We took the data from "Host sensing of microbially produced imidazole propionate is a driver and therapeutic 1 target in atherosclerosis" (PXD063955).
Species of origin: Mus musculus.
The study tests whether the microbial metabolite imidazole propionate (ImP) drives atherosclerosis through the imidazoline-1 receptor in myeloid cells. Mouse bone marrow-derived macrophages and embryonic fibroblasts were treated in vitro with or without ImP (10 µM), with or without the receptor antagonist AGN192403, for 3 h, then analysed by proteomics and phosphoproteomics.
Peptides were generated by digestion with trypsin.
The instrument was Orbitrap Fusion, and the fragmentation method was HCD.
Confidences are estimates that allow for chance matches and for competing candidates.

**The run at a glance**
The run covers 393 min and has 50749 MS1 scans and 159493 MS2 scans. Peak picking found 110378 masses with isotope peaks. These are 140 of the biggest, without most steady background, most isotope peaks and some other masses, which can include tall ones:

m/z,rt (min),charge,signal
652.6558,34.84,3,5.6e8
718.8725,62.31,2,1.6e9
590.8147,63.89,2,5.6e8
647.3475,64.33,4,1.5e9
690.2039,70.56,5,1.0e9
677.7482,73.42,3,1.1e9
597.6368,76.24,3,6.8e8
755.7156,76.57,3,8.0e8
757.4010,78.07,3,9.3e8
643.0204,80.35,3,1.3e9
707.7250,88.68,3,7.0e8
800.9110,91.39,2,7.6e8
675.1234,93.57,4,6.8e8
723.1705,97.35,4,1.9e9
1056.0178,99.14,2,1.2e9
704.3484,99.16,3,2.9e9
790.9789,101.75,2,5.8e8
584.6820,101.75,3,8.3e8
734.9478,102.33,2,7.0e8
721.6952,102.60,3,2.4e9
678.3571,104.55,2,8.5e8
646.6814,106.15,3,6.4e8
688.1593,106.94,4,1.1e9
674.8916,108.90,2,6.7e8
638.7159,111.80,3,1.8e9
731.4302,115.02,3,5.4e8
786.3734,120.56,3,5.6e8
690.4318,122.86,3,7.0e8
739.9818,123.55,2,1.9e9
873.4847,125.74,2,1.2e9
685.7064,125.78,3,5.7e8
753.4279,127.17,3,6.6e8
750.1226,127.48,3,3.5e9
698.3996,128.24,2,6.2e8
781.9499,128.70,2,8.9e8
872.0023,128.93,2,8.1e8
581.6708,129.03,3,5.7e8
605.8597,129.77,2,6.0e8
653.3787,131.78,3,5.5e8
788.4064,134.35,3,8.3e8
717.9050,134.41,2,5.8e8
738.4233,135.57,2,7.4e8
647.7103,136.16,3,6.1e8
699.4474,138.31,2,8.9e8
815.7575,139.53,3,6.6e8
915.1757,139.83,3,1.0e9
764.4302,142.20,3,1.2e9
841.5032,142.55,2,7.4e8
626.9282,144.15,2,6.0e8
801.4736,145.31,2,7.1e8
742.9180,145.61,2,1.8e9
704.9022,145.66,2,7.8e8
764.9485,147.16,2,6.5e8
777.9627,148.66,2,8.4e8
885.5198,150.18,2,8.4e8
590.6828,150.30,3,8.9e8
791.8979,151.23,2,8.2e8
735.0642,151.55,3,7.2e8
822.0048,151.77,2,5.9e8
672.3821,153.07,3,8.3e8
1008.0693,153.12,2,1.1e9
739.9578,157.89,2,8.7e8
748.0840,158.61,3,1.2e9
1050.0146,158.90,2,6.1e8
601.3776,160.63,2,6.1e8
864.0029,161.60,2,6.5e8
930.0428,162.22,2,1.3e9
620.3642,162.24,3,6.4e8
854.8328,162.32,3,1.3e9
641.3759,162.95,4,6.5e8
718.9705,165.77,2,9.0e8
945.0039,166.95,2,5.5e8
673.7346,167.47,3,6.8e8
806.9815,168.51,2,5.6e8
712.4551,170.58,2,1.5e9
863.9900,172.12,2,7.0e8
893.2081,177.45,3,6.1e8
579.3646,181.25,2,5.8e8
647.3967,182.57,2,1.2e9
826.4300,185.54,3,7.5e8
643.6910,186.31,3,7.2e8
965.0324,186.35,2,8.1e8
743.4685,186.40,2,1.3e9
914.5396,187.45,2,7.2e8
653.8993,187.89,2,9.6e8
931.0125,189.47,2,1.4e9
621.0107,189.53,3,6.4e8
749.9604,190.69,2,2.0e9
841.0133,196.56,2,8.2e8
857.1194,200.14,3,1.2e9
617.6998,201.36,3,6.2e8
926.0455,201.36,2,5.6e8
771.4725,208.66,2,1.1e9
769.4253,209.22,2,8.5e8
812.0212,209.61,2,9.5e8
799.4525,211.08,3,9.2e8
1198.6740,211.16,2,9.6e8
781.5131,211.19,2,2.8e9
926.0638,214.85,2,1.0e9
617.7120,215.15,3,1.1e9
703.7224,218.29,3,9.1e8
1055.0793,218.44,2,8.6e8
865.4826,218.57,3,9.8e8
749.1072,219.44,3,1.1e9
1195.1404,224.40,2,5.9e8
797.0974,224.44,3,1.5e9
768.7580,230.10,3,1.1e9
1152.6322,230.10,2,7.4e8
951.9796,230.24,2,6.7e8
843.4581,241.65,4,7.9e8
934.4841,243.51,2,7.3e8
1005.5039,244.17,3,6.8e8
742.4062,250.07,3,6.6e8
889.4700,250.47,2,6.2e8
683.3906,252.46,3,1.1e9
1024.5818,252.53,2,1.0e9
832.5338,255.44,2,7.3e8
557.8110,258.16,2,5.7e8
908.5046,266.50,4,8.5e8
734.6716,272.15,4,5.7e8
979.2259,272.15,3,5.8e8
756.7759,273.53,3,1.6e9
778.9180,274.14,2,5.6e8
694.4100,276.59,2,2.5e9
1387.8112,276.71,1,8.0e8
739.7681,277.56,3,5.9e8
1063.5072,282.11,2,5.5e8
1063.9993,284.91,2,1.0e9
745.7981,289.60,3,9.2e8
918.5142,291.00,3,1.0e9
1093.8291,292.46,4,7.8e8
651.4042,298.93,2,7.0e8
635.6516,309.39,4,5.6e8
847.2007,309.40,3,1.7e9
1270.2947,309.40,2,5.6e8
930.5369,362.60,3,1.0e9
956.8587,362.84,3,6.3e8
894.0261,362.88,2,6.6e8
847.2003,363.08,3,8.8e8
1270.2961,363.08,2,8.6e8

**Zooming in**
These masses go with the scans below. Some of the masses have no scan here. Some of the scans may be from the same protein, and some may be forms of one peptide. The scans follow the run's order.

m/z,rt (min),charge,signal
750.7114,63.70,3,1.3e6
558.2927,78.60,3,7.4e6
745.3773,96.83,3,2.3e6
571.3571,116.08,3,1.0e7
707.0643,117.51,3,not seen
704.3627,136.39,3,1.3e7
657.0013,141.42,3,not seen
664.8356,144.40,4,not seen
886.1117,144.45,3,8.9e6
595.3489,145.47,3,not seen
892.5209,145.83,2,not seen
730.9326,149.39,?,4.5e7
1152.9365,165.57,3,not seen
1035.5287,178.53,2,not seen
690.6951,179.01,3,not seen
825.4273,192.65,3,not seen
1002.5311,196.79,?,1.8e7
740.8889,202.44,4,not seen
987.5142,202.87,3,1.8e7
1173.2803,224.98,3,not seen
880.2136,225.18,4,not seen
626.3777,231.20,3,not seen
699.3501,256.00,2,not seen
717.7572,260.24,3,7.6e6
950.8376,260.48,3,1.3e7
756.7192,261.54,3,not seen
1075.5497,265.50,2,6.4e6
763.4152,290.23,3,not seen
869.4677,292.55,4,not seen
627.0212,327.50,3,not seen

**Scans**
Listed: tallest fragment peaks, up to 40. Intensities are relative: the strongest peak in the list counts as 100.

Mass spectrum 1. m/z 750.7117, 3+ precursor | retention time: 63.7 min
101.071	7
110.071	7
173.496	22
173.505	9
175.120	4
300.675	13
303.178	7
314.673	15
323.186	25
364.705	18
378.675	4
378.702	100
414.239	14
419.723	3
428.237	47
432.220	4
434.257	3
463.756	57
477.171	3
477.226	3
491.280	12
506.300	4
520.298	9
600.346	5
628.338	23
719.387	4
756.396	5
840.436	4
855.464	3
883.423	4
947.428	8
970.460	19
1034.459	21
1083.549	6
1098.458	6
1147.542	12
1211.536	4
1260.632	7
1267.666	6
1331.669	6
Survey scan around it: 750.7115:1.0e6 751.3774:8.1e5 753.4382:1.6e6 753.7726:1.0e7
Sequences that fit: {"[TMTpro]-EGHQVALLSGEM[Oxidation]M[Oxidation]VEQR": 0.99}
Peaks accounted for: 175.120 -> y(1)+, 303.178 -> y(2)+, 432.220 -> y(3)+, 1098.458 -> y(9)+, 1211.536 -> y(10)+, 434.257 -> b(1)+, 491.280 -> b(2)+, 628.338 -> b(3)+, 314.673 -> b(3)++, 756.396 -> b(4)+, 378.702 -> b(4)++, 855.464 -> b(5)+, 428.237 -> b(5)++, 463.756 -> b(6)++, 520.298 -> b(7)++, 947.428 -> y(8)-CH4SO+, 1034.459 -> y(9)-CH4SO+, 1147.542 -> y(10)-CH4SO+, 1260.632 -> y(11)-CH4SO+, 1331.669 -> y(12)-CH4SO+, 419.723 -> b(5)-NH3++, 600.346 -> a(3)+, 101.071 -> imm Q, 110.071 -> imm H

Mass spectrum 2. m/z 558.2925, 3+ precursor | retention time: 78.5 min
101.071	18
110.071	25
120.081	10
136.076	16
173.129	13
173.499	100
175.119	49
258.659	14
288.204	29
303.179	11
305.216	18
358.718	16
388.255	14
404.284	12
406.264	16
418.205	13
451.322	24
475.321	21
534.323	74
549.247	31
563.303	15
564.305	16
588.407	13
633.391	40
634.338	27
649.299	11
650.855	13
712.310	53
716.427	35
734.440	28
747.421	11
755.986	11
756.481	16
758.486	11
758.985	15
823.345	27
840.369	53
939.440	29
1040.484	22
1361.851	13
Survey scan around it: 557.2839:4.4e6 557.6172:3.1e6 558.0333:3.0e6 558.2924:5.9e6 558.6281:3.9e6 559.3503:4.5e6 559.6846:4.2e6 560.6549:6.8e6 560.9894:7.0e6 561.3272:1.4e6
Sequences that fit: {"[TMTpro]-TQVTVQYMQDR": 0.99}
Peaks accounted for: 175.119 -> y(1)+, 418.205 -> y(3)+, 549.247 -> y(4)+, 712.310 -> y(5)+, 840.369 -> y(6)+, 939.440 -> y(7)+, 1040.484 -> y(8)+, 406.264 -> b(1)+, 534.323 -> b(2)+, 633.391 -> b(3)+, 734.440 -> b(4)+, 823.345 -> y(6)-NH3+, 716.427 -> b(4)-H2O+, 101.071 -> imm Q, 136.076 -> imm Y, 305.216 -> cleaved tag

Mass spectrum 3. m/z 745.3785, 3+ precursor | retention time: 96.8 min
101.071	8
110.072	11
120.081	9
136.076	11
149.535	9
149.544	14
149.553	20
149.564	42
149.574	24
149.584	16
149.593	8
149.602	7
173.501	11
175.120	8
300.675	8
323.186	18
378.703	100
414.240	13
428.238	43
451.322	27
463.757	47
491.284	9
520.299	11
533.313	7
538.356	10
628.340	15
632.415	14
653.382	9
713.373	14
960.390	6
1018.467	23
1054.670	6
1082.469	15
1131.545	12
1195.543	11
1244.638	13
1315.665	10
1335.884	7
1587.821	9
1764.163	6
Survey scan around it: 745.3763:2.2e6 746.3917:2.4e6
Relative to scan 1, this peptide measures about 16.00 Da lighter. Recurring here: scan 1's b(2)+, b(3)+, b(4)++, b(5)++, b(6)++, b(7)++ and y(1)+. Moved by the same mass: scan 1's y(9)+ to 1082.469, y(10)+ to 1195.543.
Sequences that fit: {"[TMTpro]-EGHQVALLSGEMM[Oxidation]VEQR": 0.50, "[TMTpro]-EGHQVALLSGEM[Oxidation]MVEQR": 0.45}
The peaks do not settle the modification site.
Fragments explained for the first candidate: 175.120 -> y(1)+, 1082.469 -> y(9)+, 1195.543 -> y(10)+, 491.284 -> b(2)+, 628.340 -> b(3)+, 378.703 -> b(4)++, 428.238 -> b(5)++, 463.757 -> b(6)++, 520.299 -> b(7)++, 1018.467 -> y(9)-CH4SO+, 1131.545 -> y(10)-CH4SO+, 1244.638 -> y(11)-CH4SO+, 1315.665 -> y(12)-CH4SO+, 101.071 -> imm Q, 110.072 -> imm H

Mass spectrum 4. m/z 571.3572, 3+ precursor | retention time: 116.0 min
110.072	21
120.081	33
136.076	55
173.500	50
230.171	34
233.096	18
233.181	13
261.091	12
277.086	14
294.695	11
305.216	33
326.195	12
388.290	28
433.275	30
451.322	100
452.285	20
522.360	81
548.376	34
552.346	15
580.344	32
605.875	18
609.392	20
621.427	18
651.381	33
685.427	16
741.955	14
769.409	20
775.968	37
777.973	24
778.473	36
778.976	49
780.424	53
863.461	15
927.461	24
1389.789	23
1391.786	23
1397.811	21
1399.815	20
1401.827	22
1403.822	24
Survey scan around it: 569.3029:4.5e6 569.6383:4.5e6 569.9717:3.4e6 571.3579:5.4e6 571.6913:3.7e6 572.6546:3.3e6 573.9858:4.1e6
Sequences that fit: {"[TMTpro]-ITDLRSISAK[TMTpro]": 0.90}
Peaks accounted for: 451.322 -> y(1)+, 522.360 -> y(2)+, 609.392 -> y(3)+, 452.285 -> b(5)++, 552.346 -> b(7)++, 305.216 -> cleaved tag
Probable co-eluting peptide: [TMTpro]-QFAEM[Oxidation]YVAK[TMTpro], charge 3, m/z 570.98; its peaks: 580.344 -> b(2)+, 621.427 -> y(3)+, 651.381 -> b(3)+, 780.424 -> b(4)+, 927.461 -> b(5)+

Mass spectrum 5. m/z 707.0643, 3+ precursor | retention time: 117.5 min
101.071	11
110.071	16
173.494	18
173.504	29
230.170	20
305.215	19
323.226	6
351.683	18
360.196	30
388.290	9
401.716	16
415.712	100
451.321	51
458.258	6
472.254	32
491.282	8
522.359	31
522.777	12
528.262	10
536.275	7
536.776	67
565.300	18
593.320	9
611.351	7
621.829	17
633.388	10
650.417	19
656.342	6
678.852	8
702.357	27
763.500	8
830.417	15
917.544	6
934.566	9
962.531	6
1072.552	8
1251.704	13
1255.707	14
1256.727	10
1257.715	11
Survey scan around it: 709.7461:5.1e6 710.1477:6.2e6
Sequences that fit: {"[TMTpro]-MEHQLELGNLQAK[TMTpro]": 0.99}
Peaks accounted for: 451.321 -> y(1)+, 522.359 -> y(2)+, 650.417 -> y(3)+, 763.500 -> y(4)+, 934.566 -> y(6)+, 565.300 -> b(2)+, 702.357 -> b(3)+, 351.683 -> b(3)++, 830.417 -> b(4)+, 415.712 -> b(4)++, 472.254 -> b(5)++, 1072.552 -> b(6)+, 536.776 -> b(6)++, 593.320 -> b(7)++, 621.829 -> b(8)++, 678.852 -> b(9)++, 633.388 -> y(3)-NH3+, 917.544 -> y(6)-NH3+, 528.262 -> b(6)-NH3++, 101.071 -> imm Q, 110.071 -> imm H, 305.215 -> cleaved tag

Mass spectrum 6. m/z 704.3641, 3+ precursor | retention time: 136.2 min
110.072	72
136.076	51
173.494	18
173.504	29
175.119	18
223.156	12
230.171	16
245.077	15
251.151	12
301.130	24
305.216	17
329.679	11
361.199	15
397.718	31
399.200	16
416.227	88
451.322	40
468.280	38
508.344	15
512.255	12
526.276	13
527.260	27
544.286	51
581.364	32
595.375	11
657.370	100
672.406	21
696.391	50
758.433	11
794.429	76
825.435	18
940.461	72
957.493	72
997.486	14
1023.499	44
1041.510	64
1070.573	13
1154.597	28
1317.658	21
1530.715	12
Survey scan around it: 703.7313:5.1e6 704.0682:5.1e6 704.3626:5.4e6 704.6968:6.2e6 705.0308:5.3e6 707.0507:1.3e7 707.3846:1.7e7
Sequences that fit: {"[TMTpro]-YLDEDTIYHLQPSGR": 0.99}
Peaks accounted for: 175.119 -> y(1)+, 416.227 -> y(4)+, 544.286 -> y(5)+, 657.370 -> y(6)+, 794.429 -> y(7)+, 397.718 -> y(7)++, 957.493 -> y(8)+, 1070.573 -> y(9)+, 1530.715 -> y(13)+, 468.280 -> b(1)+, 581.364 -> b(2)+, 696.391 -> b(3)+, 825.435 -> b(4)+, 940.461 -> b(5)+, 1041.510 -> b(6)+, 1154.597 -> b(7)+, 1317.658 -> b(8)+, 399.200 -> y(4)-NH3+, 526.276 -> y(5)-H2O+, 527.260 -> y(5)-NH3+, 1023.499 -> b(6)-H2O+, 223.156 -> internal HL-CO, 245.077 -> internal DE, 251.151 -> internal HL, 301.130 -> internal YH, 110.072 -> imm H, 136.076 -> imm Y, 305.216 -> cleaved tag

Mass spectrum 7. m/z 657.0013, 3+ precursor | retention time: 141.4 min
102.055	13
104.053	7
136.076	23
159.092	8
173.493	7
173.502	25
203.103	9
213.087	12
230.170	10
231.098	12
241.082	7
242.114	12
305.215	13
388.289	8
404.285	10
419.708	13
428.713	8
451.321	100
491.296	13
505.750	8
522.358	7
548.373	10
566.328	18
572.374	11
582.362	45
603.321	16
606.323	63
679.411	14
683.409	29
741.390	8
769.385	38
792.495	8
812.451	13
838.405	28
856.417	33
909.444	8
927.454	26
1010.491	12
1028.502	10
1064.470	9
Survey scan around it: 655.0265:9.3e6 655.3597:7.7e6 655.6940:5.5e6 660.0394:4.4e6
Sequences that fit: {"[TMTpro]-WDYSATEETMK[TMTpro]": 0.99}
Peaks accounted for: 451.321 -> y(1)+, 582.362 -> y(2)+, 683.409 -> y(3)+, 812.451 -> y(4)+, 491.296 -> b(1)+, 606.323 -> b(2)+, 769.385 -> b(3)+, 856.417 -> b(4)+, 927.454 -> b(5)+, 1028.502 -> b(6)+, 838.405 -> b(4)-H2O+, 909.444 -> b(5)-H2O+, 1010.491 -> b(6)-H2O+, 741.390 -> a(3)+, 203.103 -> internal TE-CO, 213.087 -> internal TE-H2O, 231.098 -> internal TE, 102.055 -> imm E, 104.053 -> imm M, 136.076 -> imm Y, 159.092 -> imm W, 305.215 -> cleaved tag

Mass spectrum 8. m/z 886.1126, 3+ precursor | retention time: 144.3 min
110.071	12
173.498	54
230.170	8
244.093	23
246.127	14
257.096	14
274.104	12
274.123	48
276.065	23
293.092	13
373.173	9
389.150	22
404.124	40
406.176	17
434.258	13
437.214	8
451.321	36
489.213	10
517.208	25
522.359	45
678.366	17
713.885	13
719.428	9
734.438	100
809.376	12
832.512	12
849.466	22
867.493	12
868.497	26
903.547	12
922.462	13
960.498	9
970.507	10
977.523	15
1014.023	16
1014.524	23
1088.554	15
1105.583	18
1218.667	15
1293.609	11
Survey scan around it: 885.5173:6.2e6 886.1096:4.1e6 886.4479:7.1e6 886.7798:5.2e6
Sequences that fit: {"IC[Carbamidomethyl]DQISDAVLDAHLQQDPDAK[TMTpro]": 0.99}
Peaks accounted for: 451.321 -> y(1)+, 522.359 -> y(2)+, 734.438 -> y(4)+, 849.466 -> y(5)+, 977.523 -> y(6)+, 1105.583 -> y(7)+, 1218.667 -> y(8)+, 678.366 -> y(9)++, 713.885 -> y(10)++, 970.507 -> y(15)++, 1014.023 -> y(16)++, 274.123 -> b(2)+, 389.150 -> b(3)+, 517.208 -> b(4)+, 960.498 -> y(6)-NH3+, 1088.554 -> y(7)-NH3+, 246.127 -> a(2)+, 489.213 -> a(4)+, 244.093 -> internal DQ, 274.104 -> internal SDA, 276.065 -> internal C[Carbamidomethyl]D, 373.173 -> internal SDAV, 404.124 -> internal C[Carbamidomethyl]DQ, 437.214 -> internal LDAH, 110.071 -> imm H, 1014.524 -> y(16)++ 13C

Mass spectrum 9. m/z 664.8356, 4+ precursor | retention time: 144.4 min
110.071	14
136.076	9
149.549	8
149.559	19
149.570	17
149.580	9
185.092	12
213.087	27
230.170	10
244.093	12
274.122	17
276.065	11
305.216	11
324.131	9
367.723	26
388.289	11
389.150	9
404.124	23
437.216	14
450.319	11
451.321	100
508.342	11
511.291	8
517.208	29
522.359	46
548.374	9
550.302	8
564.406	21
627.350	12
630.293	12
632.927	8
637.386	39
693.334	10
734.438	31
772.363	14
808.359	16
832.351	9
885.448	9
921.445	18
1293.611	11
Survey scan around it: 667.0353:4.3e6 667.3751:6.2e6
The same neutral mass as scan 8, in a different charge state and at about the same time. Shared peaks include scan 8's b(2)+, b(3)+, b(4)+, y(1)+, y(2)+ and y(4)+.
Sequences that fit: {"IC[Carbamidomethyl]DQISDAVLDAHLQQDPDAK[TMTpro]": 0.90}
Peaks accounted for: 451.321 -> y(1)+, 522.359 -> y(2)+, 637.386 -> y(3)+, 734.438 -> y(4)+, 367.723 -> y(4)++, 274.122 -> b(2)+, 389.150 -> b(3)+, 517.208 -> b(4)+, 630.293 -> b(5)+, 832.351 -> b(7)+, 185.092 -> internal DP-CO, 213.087 -> internal DP, 244.093 -> internal DQ, 276.065 -> internal C[Carbamidomethyl]D, 324.131 -> internal DAH, 404.124 -> internal C[Carbamidomethyl]DQ, 437.216 -> internal LDAH, 110.071 -> imm H, 305.216 -> cleaved tag

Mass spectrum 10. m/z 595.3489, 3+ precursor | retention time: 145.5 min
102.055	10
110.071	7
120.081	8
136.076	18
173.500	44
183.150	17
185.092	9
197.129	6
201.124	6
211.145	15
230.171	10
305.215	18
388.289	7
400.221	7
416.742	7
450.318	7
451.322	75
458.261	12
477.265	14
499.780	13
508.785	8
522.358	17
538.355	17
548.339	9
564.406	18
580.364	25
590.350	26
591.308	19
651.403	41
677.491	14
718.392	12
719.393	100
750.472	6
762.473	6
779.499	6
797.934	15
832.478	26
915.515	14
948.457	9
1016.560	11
Sequences that fit: {"[TMTpro]-GDLELTTVAEK[TMTpro]": 0.99}
Peaks accounted for: 451.322 -> y(1)+, 580.364 -> y(2)+, 651.403 -> y(3)+, 750.472 -> y(4)+, 477.265 -> b(2)+, 590.350 -> b(3)+, 719.393 -> b(4)+, 832.478 -> b(5)+, 915.515 -> b(6)-H2O+, 1016.560 -> b(7)-H2O+, 201.124 -> internal TV, 102.055 -> imm E, 305.215 -> cleaved tag

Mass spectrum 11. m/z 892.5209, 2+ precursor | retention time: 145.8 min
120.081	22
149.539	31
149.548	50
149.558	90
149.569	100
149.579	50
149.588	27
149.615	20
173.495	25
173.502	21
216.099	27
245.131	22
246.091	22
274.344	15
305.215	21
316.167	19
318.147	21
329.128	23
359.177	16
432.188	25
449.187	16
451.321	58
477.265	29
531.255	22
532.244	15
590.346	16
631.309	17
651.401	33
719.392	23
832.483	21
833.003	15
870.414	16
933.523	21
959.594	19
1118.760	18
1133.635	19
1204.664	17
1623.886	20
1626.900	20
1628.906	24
Same neutral mass as scan 10, in a different charge state and at about the same time. Recurring here: scan 10's b(2)+, b(3)+, b(4)+, b(5)+, y(1)+ and y(3)+.
Sequences that fit: {"[TMTpro]-GDLELTTVAEK[TMTpro]": 0.99}
Peaks accounted for: 451.321 -> y(1)+, 651.401 -> y(3)+, 477.265 -> b(2)+, 590.346 -> b(3)+, 719.392 -> b(4)+, 832.483 -> b(5)+, 933.523 -> b(6)+, 1133.635 -> b(8)+, 1204.664 -> b(9)+, 305.215 -> cleaved tag

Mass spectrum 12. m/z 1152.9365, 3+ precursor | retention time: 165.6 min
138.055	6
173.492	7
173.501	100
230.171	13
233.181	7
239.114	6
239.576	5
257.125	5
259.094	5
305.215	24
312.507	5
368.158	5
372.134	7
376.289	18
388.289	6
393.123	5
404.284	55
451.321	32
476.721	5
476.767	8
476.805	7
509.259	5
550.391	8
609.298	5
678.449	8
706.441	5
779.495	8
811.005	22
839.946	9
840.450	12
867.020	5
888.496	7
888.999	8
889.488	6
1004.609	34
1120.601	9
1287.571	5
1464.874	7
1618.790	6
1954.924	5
Sequences that fit: {"[TMTpro]-VPC[Carbamidomethyl]NFTMTAAC[Carbamidomethyl]YDPSK[TMTpro]PQTQVK[TMTpro] selected as M+1": 0.85}
Peaks accounted for: 451.321 -> y(1)+, 550.391 -> y(2)+, 678.449 -> y(3)+, 779.495 -> y(4)+, 1004.609 -> y(6)+, 811.005 -> y(9)++, 404.284 -> b(1)+, 376.289 -> a(1)+, 372.134 -> internal PC[Carbamidomethyl]N, 305.215 -> cleaved tag

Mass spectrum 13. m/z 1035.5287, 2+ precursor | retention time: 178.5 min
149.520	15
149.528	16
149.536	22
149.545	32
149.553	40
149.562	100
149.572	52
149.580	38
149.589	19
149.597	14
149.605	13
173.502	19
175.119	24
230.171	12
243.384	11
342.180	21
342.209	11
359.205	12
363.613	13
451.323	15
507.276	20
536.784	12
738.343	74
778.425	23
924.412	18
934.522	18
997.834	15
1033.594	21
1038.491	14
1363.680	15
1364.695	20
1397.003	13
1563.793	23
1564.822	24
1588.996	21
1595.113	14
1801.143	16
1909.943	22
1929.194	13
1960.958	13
Sequences that fit: {"[TMTpro]-SDSLAGVVIADSEYPSR": 0.90}
Peaks accounted for: 175.119 -> y(1)+, 359.205 -> y(3)+, 738.343 -> y(6)+, 924.412 -> y(8)+, 1363.680 -> y(13)+, 1563.793 -> y(15)+, 507.276 -> b(2)+, 778.425 -> b(5)+, 934.522 -> b(7)+, 1033.594 -> b(8)+, 342.180 -> y(3)-NH3+

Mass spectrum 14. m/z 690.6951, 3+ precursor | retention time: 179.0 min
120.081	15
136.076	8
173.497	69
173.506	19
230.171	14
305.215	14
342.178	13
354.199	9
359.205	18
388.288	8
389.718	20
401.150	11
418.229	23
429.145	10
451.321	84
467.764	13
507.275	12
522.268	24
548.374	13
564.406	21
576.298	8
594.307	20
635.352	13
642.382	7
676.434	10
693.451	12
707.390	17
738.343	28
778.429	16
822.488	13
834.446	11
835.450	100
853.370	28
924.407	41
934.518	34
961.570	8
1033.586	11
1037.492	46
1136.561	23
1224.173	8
The same neutral mass as scan 13, at another charge and at about the same time. Shared peaks include that scan's b(2)+, b(5)+, b(7)+, b(8)+, y(3)+, y(6)+ and y(8)+.
Sequences that fit: {"[TMTpro]-SDSLAGVVIADSEYPSR": 0.99}
Peaks accounted for: 359.205 -> y(3)+, 522.268 -> y(4)+, 738.343 -> y(6)+, 853.370 -> y(7)+, 924.407 -> y(8)+, 1037.492 -> y(9)+, 1136.561 -> y(10)+, 507.275 -> b(2)+, 594.307 -> b(3)+, 707.390 -> b(4)+, 778.429 -> b(5)+, 835.450 -> b(6)+, 934.518 -> b(7)+, 1033.586 -> b(8)+, 342.178 -> y(3)-NH3+, 576.298 -> b(3)-H2O+, 136.076 -> imm Y, 305.215 -> cleaved tag

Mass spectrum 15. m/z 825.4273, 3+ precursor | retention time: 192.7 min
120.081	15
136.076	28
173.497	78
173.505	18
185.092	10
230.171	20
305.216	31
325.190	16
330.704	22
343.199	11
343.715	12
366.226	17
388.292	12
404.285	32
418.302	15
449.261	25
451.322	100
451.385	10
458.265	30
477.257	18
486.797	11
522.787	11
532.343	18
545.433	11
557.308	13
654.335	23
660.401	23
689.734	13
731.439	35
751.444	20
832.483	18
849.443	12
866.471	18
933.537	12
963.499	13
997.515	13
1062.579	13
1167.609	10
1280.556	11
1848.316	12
Sequences that fit: {"[TMTpro]-VQQATTENMGLMDNWK[TMTpro]": 0.99}
Peaks accounted for: 451.322 -> y(1)+, 751.444 -> y(3)+, 866.471 -> y(4)+, 997.515 -> y(5)+, 1167.609 -> y(7)+, 404.285 -> b(1)+, 532.343 -> b(2)+, 660.401 -> b(3)+, 731.439 -> b(4)+, 832.483 -> b(5)+, 933.537 -> b(6)+, 1062.579 -> b(7)+, 849.443 -> y(4)-NH3+, 305.216 -> cleaved tag

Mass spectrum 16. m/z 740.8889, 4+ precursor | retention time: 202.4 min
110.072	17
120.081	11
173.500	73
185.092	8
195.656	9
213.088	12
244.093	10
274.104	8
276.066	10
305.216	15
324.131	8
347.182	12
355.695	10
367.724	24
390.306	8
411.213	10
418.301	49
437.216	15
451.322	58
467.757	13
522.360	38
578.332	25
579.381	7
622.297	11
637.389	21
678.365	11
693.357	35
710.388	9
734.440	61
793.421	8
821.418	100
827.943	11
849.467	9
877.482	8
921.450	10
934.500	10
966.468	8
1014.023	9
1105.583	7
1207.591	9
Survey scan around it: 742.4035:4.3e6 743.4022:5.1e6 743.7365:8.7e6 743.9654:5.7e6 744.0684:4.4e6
Against scan 8, this peptide measures about 304.21 Da heavier. Shared peaks include that scan's y(1)+, y(2)+, y(4)+, y(5)+, y(7)+, y(9)++ and y(16)++. Shifted by that mass: that scan's b(2)+ to 578.332, b(3)+ to 693.357, b(4)+ to 821.418.
Sequences that fit: {"[TMTpro]-IC[Carbamidomethyl]DQISDAVLDAHLQQDPDAK[TMTpro]": 0.99}
Peaks accounted for: 451.322 -> y(1)+, 522.360 -> y(2)+, 637.389 -> y(3)+, 734.440 -> y(4)+, 367.724 -> y(4)++, 849.467 -> y(5)+, 1105.583 -> y(7)+, 678.365 -> y(9)++, 827.943 -> y(12)++, 877.482 -> y(13)++, 1014.023 -> y(16)++, 418.301 -> b(1)+, 578.332 -> b(2)+, 693.357 -> b(3)+, 821.418 -> b(4)+, 934.500 -> b(5)+, 1207.591 -> b(8)+, 390.306 -> a(1)+, 793.421 -> a(4)+, 185.092 -> internal DP-CO, 213.088 -> internal DP, 244.093 -> internal DQ, 274.104 -> internal SDA, 276.066 -> internal C[Carbamidomethyl]D, 324.131 -> internal DAH, 437.216 -> internal LDAH, 110.072 -> imm H, 305.216 -> cleaved tag

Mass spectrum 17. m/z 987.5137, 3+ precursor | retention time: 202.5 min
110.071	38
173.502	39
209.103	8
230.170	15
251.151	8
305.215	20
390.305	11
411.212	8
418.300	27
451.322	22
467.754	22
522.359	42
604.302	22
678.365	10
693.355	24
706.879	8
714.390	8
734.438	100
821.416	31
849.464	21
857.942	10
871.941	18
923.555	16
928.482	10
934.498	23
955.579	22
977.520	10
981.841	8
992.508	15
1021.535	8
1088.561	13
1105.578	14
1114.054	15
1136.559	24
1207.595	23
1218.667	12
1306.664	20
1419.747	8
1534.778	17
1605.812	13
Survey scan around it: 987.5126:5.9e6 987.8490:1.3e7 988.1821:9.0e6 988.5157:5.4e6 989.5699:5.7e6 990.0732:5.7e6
The same neutral mass as scan 16, in a different charge state and at about the same time. The peaks in common include scan 16's b(5)+, b(8)+, y(1)+, y(2)+, y(4)+, y(5)+, y(7)+ and y(9)++.
Sequences that fit: {"[TMTpro]-IC[Carbamidomethyl]DQISDAVLDAHLQQDPDAK[TMTpro]": 0.99}
Peaks accounted for: 451.322 -> y(1)+, 522.359 -> y(2)+, 734.438 -> y(4)+, 849.464 -> y(5)+, 977.520 -> y(6)+, 1105.578 -> y(7)+, 1218.667 -> y(8)+, 678.365 -> y(9)++, 418.300 -> b(1)+, 693.355 -> b(3)+, 821.416 -> b(4)+, 934.498 -> b(5)+, 1021.535 -> b(6)+, 1136.559 -> b(7)+, 1207.595 -> b(8)+, 1306.664 -> b(9)+, 1419.747 -> b(10)+, 1534.778 -> b(11)+, 1605.812 -> b(12)+, 871.941 -> b(13)++, 928.482 -> b(14)++, 992.508 -> b(15)++, 1114.054 -> b(17)++, 1088.561 -> y(7)-NH3+, 390.305 -> a(1)+, 981.841 -> precursor-NH3+++, 209.103 -> internal AH, 251.151 -> internal HL, 110.071 -> imm H, 305.215 -> cleaved tag

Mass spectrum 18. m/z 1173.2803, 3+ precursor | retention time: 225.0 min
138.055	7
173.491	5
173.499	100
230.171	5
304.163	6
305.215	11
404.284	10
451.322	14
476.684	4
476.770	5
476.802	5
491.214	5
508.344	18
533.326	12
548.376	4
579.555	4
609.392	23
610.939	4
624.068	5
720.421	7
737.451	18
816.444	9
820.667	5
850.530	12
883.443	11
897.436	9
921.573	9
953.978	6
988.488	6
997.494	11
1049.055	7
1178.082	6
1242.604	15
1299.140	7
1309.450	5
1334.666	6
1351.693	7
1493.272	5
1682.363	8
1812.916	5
Sequences that fit: {"[TMTpro]-VEPADRYPQC[Carbamidomethyl]LC[Carbamidomethyl]LSPTYELALQTGK[TMTpro]": 0.99}
Peaks accounted for: 451.322 -> y(1)+, 508.344 -> y(2)+, 609.392 -> y(3)+, 737.451 -> y(4)+, 850.530 -> y(5)+, 921.573 -> y(6)+, 1351.693 -> y(20)++, 1493.272 -> y(23)++, 404.284 -> b(1)+, 533.326 -> b(2)+, 816.444 -> b(5)+, 897.436 -> b(12)++, 953.978 -> b(13)++, 997.494 -> b(14)++, 1178.082 -> b(17)++, 1242.604 -> b(18)++, 1299.140 -> b(19)++, 1334.666 -> b(20)++, 720.421 -> y(4)-NH3+, 988.488 -> b(14)-H2O++, 491.214 -> internal PTYE, 305.215 -> cleaved tag

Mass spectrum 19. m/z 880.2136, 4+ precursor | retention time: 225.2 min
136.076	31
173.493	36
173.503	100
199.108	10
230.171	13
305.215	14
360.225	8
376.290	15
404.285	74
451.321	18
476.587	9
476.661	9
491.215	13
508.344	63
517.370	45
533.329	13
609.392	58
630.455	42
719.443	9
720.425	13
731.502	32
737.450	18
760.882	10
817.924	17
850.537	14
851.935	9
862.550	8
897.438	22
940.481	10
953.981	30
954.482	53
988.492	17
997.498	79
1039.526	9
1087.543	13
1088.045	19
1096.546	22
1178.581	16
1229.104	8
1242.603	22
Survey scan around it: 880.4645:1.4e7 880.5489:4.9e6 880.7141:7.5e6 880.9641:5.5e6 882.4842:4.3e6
The same neutral mass as scan 18, at another charge and at about the same time. The peaks in common include that scan's b(13)++, b(14)++, b(18)++, y(1)+, y(2)+, y(3)+, y(4)+ and y(5)+.
Sequences that fit: {"[TMTpro]-VEPADRYPQC[Carbamidomethyl]LC[Carbamidomethyl]LSPTYELALQTGK[TMTpro]": 0.99}
Peaks accounted for: 451.321 -> y(1)+, 508.344 -> y(2)+, 609.392 -> y(3)+, 737.450 -> y(4)+, 850.537 -> y(5)+, 404.285 -> b(1)+, 533.329 -> b(2)+, 760.882 -> b(10)++, 897.438 -> b(12)++, 953.981 -> b(13)++, 997.498 -> b(14)++, 1096.546 -> b(16)++, 1242.603 -> b(18)++, 719.443 -> y(4)-H2O+, 720.425 -> y(4)-NH3+, 360.225 -> y(4)-H2O++, 988.492 -> b(14)-H2O++, 1087.543 -> b(16)-H2O++, 1088.045 -> b(16)-NH3++, 376.290 -> a(1)+, 199.108 -> internal PT, 491.215 -> internal PTYE, 136.076 -> imm Y, 305.215 -> cleaved tag, 954.482 -> b(13)++ 13C

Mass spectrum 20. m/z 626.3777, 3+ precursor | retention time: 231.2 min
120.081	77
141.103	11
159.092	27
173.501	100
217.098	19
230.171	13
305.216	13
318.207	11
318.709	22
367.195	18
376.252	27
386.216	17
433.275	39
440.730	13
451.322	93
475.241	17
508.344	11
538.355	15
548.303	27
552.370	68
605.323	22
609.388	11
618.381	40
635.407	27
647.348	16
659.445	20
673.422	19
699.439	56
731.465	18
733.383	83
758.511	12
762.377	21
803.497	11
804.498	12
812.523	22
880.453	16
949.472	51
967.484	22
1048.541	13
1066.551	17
Sequences that fit: {"[TMTpro]-APLSWLTPAPSK[TMTpro] selected as M+1": 0.99}
Peaks accounted for: 451.322 -> y(1)+, 538.355 -> y(2)+, 635.407 -> y(3)+, 318.207 -> y(3)++, 803.497 -> y(5)+, 376.252 -> b(1)+, 673.422 -> b(4)+, 618.381 -> y(3)-NH3+, 159.092 -> imm W, 305.216 -> cleaved tag, 318.709 -> y(3)++ 13C, 804.498 -> y(5)+ 13C

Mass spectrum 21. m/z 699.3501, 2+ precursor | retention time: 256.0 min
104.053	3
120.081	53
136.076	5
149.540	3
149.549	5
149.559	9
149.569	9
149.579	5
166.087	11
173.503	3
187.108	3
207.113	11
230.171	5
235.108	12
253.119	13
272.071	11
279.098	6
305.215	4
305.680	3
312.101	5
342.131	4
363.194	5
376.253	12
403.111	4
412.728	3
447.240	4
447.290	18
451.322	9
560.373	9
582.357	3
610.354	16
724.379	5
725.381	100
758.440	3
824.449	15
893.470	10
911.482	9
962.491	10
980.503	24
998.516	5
Sequences that fit: {"[TMTpro]-AAYDVSSFSF": 0.99}
Peaks accounted for: 166.087 -> y(1)+, 253.119 -> y(2)+, 376.253 -> b(1)+, 447.290 -> b(2)+, 610.354 -> b(3)+, 725.381 -> b(4)+, 824.449 -> b(5)+, 911.482 -> b(6)+, 998.516 -> b(7)+, 235.108 -> y(2)-H2O+, 893.470 -> b(6)-H2O+, 980.503 -> b(7)-H2O+, 582.357 -> a(3)+, 187.108 -> internal VS, 279.098 -> internal YD, 120.081 -> imm F, 136.076 -> imm Y, 305.215 -> cleaved tag

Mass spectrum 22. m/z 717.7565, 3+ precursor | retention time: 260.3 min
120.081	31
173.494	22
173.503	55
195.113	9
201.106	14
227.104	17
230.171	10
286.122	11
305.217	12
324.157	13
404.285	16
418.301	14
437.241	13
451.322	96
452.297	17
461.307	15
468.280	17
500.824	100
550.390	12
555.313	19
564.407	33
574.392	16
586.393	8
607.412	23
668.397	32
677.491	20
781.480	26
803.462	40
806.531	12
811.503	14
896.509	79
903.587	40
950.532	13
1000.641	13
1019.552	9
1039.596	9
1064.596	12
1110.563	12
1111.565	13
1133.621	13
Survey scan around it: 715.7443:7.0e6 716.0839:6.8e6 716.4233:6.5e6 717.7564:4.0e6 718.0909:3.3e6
Sequences that fit: {"[TMTpro]-YSLIDPASPPELLK[TMTpro]": 0.99}
Peaks accounted for: 451.322 -> y(1)+, 564.407 -> y(2)+, 677.491 -> y(3)+, 806.531 -> y(4)+, 903.587 -> y(5)+, 452.297 -> y(5)++, 1000.641 -> y(6)+, 500.824 -> y(6)++, 468.280 -> b(1)+, 555.313 -> b(2)+, 668.397 -> b(3)+, 781.480 -> b(4)+, 896.509 -> b(5)+, 1064.596 -> b(7)+, 1133.621 -> b(8)-H2O+, 195.113 -> internal PP, 227.104 -> internal PE, 324.157 -> internal PPE, 437.241 -> internal PPEL, 305.217 -> cleaved tag
Probable co-eluting peptide: [TMTpro]-VGINDFC[Carbamidomethyl]PMGFGVK[TMTpro], charge 3, m/z 717.05; its peaks: 461.307 -> b(2)+, 550.390 -> y(2)+, 574.392 -> b(3)+, 607.412 -> y(3)+, 803.462 -> b(5)+, 811.503 -> y(5)+, 950.532 -> b(6)+, 1039.596 -> y(7)+, 1110.563 -> b(7)+

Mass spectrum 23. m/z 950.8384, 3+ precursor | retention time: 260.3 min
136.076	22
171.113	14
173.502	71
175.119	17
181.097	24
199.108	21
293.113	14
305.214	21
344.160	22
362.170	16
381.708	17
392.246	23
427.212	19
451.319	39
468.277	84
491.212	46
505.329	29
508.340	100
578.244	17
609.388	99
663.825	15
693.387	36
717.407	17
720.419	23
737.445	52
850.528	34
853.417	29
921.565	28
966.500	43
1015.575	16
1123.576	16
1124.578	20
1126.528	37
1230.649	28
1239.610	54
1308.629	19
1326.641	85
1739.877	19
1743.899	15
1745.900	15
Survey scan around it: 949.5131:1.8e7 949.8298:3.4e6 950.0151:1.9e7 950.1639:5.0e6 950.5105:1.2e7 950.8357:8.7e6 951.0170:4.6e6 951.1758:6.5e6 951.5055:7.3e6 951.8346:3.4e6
Relative to scan 18, this peptide measures about 667.33 Da lighter. The peaks in common include that scan's y(1)+, y(2)+, y(3)+, y(4)+, y(5)+ and y(6)+.
Sequences that fit: {"[TMTpro]-YPQC[Carbamidomethyl]LC[Carbamidomethyl]LSPTYELALQTGK[TMTpro]": 0.99}
Peaks accounted for: 451.319 -> y(1)+, 508.340 -> y(2)+, 609.388 -> y(3)+, 737.445 -> y(4)+, 850.528 -> y(5)+, 921.565 -> y(6)+, 468.277 -> b(1)+, 693.387 -> b(3)+, 853.417 -> b(4)+, 966.500 -> b(5)+, 1126.528 -> b(6)+, 1239.610 -> b(7)+, 1326.641 -> b(8)+, 720.419 -> y(4)-NH3+, 1308.629 -> b(8)-H2O+, 171.113 -> internal PT-CO, 181.097 -> internal PT-H2O, 199.108 -> internal PT, 293.113 -> internal YE, 344.160 -> internal PTY-H2O, 362.170 -> internal PTY, 491.212 -> internal PTYE, 136.076 -> imm Y, 305.214 -> cleaved tag

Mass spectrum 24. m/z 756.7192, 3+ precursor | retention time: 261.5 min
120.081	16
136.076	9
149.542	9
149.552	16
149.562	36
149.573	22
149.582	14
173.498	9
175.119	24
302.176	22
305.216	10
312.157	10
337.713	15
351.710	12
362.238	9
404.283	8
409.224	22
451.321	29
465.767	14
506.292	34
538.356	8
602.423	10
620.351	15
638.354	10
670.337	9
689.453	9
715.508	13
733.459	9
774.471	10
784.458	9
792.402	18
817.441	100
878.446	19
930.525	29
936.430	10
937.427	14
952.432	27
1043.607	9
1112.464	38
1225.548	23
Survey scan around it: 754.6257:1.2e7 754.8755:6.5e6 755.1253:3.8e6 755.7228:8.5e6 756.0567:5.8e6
Sequences that fit: {"[TMTpro]-GSGPVDLLLC[Carbamidomethyl]C[Carbamidomethyl]GDFQAVR": 0.99}
Peaks accounted for: 175.119 -> y(1)+, 620.351 -> y(5)+, 792.402 -> y(7)+, 952.432 -> y(8)+, 1112.464 -> y(9)+, 1225.548 -> y(10)+, 362.238 -> b(1)+, 506.292 -> b(3)+, 817.441 -> b(6)+, 930.525 -> b(7)+, 1043.607 -> b(8)+, 312.157 -> internal PVD, 120.081 -> imm F, 305.216 -> cleaved tag

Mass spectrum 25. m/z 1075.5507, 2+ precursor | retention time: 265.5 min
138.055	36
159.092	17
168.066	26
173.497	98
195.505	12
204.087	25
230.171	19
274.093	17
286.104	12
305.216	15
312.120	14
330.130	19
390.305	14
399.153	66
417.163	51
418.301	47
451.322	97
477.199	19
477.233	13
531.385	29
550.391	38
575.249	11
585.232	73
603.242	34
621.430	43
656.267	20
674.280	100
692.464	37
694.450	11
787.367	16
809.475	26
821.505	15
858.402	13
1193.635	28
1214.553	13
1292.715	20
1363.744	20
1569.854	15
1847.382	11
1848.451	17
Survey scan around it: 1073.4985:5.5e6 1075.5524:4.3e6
Sequences that fit: {"[Acetyl]-ATDSWALAVDEQEAAVK[TMTpro]": 0.99}
Peaks accounted for: 451.322 -> y(1)+, 550.391 -> y(2)+, 621.430 -> y(3)+, 692.464 -> y(4)+, 821.505 -> y(5)+, 1193.635 -> y(8)+, 1292.715 -> y(9)+, 1363.744 -> y(10)+, 330.130 -> b(3)+, 417.163 -> b(4)+, 603.242 -> b(5)+, 674.280 -> b(6)+, 787.367 -> b(7)+, 858.402 -> b(8)+, 312.120 -> b(3)-H2O+, 399.153 -> b(4)-H2O+, 585.232 -> b(5)-H2O+, 656.267 -> b(6)-H2O+, 575.249 -> a(5)+, 159.092 -> imm W, 305.216 -> cleaved tag

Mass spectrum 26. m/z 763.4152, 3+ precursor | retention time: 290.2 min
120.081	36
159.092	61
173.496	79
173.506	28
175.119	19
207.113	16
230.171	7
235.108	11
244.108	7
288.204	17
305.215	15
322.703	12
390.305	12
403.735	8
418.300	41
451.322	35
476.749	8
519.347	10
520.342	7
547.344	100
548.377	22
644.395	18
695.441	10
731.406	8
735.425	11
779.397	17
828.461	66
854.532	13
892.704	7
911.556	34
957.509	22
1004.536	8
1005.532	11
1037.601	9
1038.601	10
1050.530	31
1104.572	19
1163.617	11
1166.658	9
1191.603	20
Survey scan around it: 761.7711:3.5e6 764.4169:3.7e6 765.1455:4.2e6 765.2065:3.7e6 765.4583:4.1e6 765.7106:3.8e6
Sequences that fit: {"[TMTpro]-IEPPLGWSFEPTNVELR": 0.99}
Peaks accounted for: 175.119 -> y(1)+, 288.204 -> y(2)+, 731.406 -> y(6)+, 828.461 -> y(7)+, 957.509 -> y(8)+, 1104.572 -> y(9)+, 1191.603 -> y(10)+, 418.300 -> b(1)+, 547.344 -> b(2)+, 644.395 -> b(3)+, 854.532 -> b(5)+, 911.556 -> b(6)+, 1166.658 -> b(8)-H2O+, 390.305 -> a(1)+, 519.347 -> a(2)+, 207.113 -> internal SF-CO, 235.108 -> internal SF, 244.108 -> internal GW, 120.081 -> imm F, 159.092 -> imm W, 305.215 -> cleaved tag

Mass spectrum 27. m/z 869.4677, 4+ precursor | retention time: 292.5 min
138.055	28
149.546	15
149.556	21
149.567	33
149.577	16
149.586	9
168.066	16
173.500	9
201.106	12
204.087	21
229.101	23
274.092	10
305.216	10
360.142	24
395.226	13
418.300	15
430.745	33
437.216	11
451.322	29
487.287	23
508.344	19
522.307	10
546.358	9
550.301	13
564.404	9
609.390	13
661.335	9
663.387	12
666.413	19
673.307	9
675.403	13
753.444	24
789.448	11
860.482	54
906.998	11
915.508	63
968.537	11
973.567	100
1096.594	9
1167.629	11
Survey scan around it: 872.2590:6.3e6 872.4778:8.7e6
Sequences that fit: {"[TMTpro]-IQENALPMMLAEPPQNLIAQSQSGTGK[TMTpro]": 0.99}
Peaks accounted for: 451.322 -> y(1)+, 508.344 -> y(2)+, 609.390 -> y(3)+, 666.413 -> y(4)+, 753.444 -> y(5)+, 968.537 -> y(7)+, 1096.594 -> y(8)+, 1167.629 -> y(9)+, 915.508 -> y(15)++, 418.300 -> b(1)+, 546.358 -> b(2)+, 675.403 -> b(3)+, 789.448 -> b(4)+, 860.482 -> b(5)+, 973.567 -> b(6)+, 906.998 -> y(15)-NH3++, 201.106 -> internal PM-CO, 229.101 -> internal PM, 360.142 -> internal PMM, 437.216 -> internal PPQN, 550.301 -> internal PPQNL, 663.387 -> internal PPQNLI, 673.307 -> internal PMMLAE, 305.216 -> cleaved tag

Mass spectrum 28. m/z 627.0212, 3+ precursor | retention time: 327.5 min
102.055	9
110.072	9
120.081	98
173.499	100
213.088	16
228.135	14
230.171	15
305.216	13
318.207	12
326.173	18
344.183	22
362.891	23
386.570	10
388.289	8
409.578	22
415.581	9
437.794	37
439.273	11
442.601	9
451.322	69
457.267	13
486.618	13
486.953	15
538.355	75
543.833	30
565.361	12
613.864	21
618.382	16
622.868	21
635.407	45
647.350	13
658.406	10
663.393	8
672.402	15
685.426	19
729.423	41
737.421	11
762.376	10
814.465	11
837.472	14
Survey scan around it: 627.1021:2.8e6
Sequences that fit: {"[Acetyl]-STILLNLDFGQPSK[TMTpro]": 0.90}
Peaks accounted for: 451.322 -> y(1)+, 538.355 -> y(2)+, 635.407 -> y(3)+, 318.207 -> y(3)++, 344.183 -> b(3)+, 457.267 -> b(4)+, 618.382 -> y(3)-NH3+, 213.088 -> b(2)-H2O+, 326.173 -> b(3)-H2O+, 102.055 -> a(1)+, 228.135 -> internal LN, 120.081 -> imm F, 305.216 -> cleaved tag

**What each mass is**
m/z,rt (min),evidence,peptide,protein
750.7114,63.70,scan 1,[TMTpro]-EGHQVALLSGEM[Oxidation]M[Oxidation]VEQR,Ddx19a
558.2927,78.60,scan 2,[TMTpro]-TQVTVQYMQDR,Mat2a
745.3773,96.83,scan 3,[TMTpro]-EGHQVALLSGEMM[Oxidation]VEQR (site uncertain),Ddx19a
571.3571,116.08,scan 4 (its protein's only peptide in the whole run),[TMTpro]-ITDLRSISAK[TMTpro],Rarb (or a close relative) (rests on one peptide)
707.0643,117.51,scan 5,[TMTpro]-MEHQLELGNLQAK[TMTpro],Clip2
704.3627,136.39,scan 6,[TMTpro]-YLDEDTIYHLQPSGR,Mat2a
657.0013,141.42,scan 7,[TMTpro]-WDYSATEETMK[TMTpro],Dbr1
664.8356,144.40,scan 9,IC[Carbamidomethyl]DQISDAVLDAHLQQDPDAK[TMTpro],Mat2a
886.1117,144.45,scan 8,IC[Carbamidomethyl]DQISDAVLDAHLQQDPDAK[TMTpro],Mat2a
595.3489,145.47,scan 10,[TMTpro]-GDLELTTVAEK[TMTpro],a variant or close relative of Clip2
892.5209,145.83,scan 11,[TMTpro]-GDLELTTVAEK[TMTpro],a variant or close relative of Clip2
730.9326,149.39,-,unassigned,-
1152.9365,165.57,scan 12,[TMTpro]-VPC[Carbamidomethyl]NFTMTAAC[Carbamidomethyl]YDPSK[TMTpro]PQTQVK[TMTpro] selected as M+1,Dbr1
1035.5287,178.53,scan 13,[TMTpro]-SDSLAGVVIADSEYPSR,Ykt6
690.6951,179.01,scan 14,[TMTpro]-SDSLAGVVIADSEYPSR,Ykt6
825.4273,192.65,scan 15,[TMTpro]-VQQATTENMGLMDNWK[TMTpro],Clip2
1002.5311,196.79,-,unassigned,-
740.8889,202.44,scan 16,[TMTpro]-IC[Carbamidomethyl]DQISDAVLDAHLQQDPDAK[TMTpro],Mat2a
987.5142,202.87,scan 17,[TMTpro]-IC[Carbamidomethyl]DQISDAVLDAHLQQDPDAK[TMTpro],Mat2a
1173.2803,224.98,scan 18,[TMTpro]-VEPADRYPQC[Carbamidomethyl]LC[Carbamidomethyl]LSPTYELALQTGK[TMTpro],Ddx19a
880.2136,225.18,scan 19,[TMTpro]-VEPADRYPQC[Carbamidomethyl]LC[Carbamidomethyl]LSPTYELALQTGK[TMTpro],Ddx19a
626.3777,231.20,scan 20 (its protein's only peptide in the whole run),[TMTpro]-APLSWLTPAPSK[TMTpro] selected as M+1,Isg20l2 (rests on one peptide)
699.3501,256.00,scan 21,[TMTpro]-AAYDVSSFSF,Ykt6
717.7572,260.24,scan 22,[TMTpro]-YSLIDPASPPELLK[TMTpro],Clip2
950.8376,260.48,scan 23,[TMTpro]-YPQC[Carbamidomethyl]LC[Carbamidomethyl]LSPTYELALQTGK[TMTpro],Ddx19a
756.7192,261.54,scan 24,[TMTpro]-GSGPVDLLLC[Carbamidomethyl]C[Carbamidomethyl]GDFQAVR,Dbr1
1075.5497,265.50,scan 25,[Acetyl]-ATDSWALAVDEQEAAVK[TMTpro],Ddx19a
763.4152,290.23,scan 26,[TMTpro]-IEPPLGWSFEPTNVELR,Nomo1
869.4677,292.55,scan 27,[TMTpro]-IQENALPMMLAEPPQNLIAQSQSGTGK[TMTpro],Ddx19a
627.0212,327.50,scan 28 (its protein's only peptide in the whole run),[Acetyl]-STILLNLDFGQPSK[TMTpro],Isg20l2 (rests on one peptide)

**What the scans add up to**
- Scans 1, 3, 18, 19, 23, 25 and 27: 5 peptides of ATP-dependent RNA helicase DDX19A (Ddx19a, Q61655). These scans cover residues 2-18, 117-143, 155-179 and 355-371 of its 478 residues.
- Scans 2, 6, 8, 9, 16 and 17: 3 peptides of S-adenosylmethionine synthase isoform type-2 (Mat2a, Q3THS6). These scans cover residues 33-53, 182-192 and 235-249 of its 395 residues.
- Scans 5, 10, 11, 15 and 22: 4 peptides of CAP-Gly domain-containing linker protein 2 (Clip2, Q9Z0H8) or of its close relatives.
- Scans 7, 12 and 24: 3 peptides of Lariat debranching enzyme (Dbr1, Q923B1). These scans cover residues 27-44, 315-325 and 337-358 of its 550 residues.
- Scans 13, 14 and 21: 2 peptides of Synaptobrevin homolog YKT6 (Ykt6, Q9CQW1). These scans cover residues 21-30 and 72-88 of its 198 residues.
- Scans 20 and 28: 2 peptides of Interferon-stimulated 20 kDa exonuclease-like 2 (Isg20l2, Q3U1G5). These scans cover residues 2-15 and 96-107 of its 368 residues.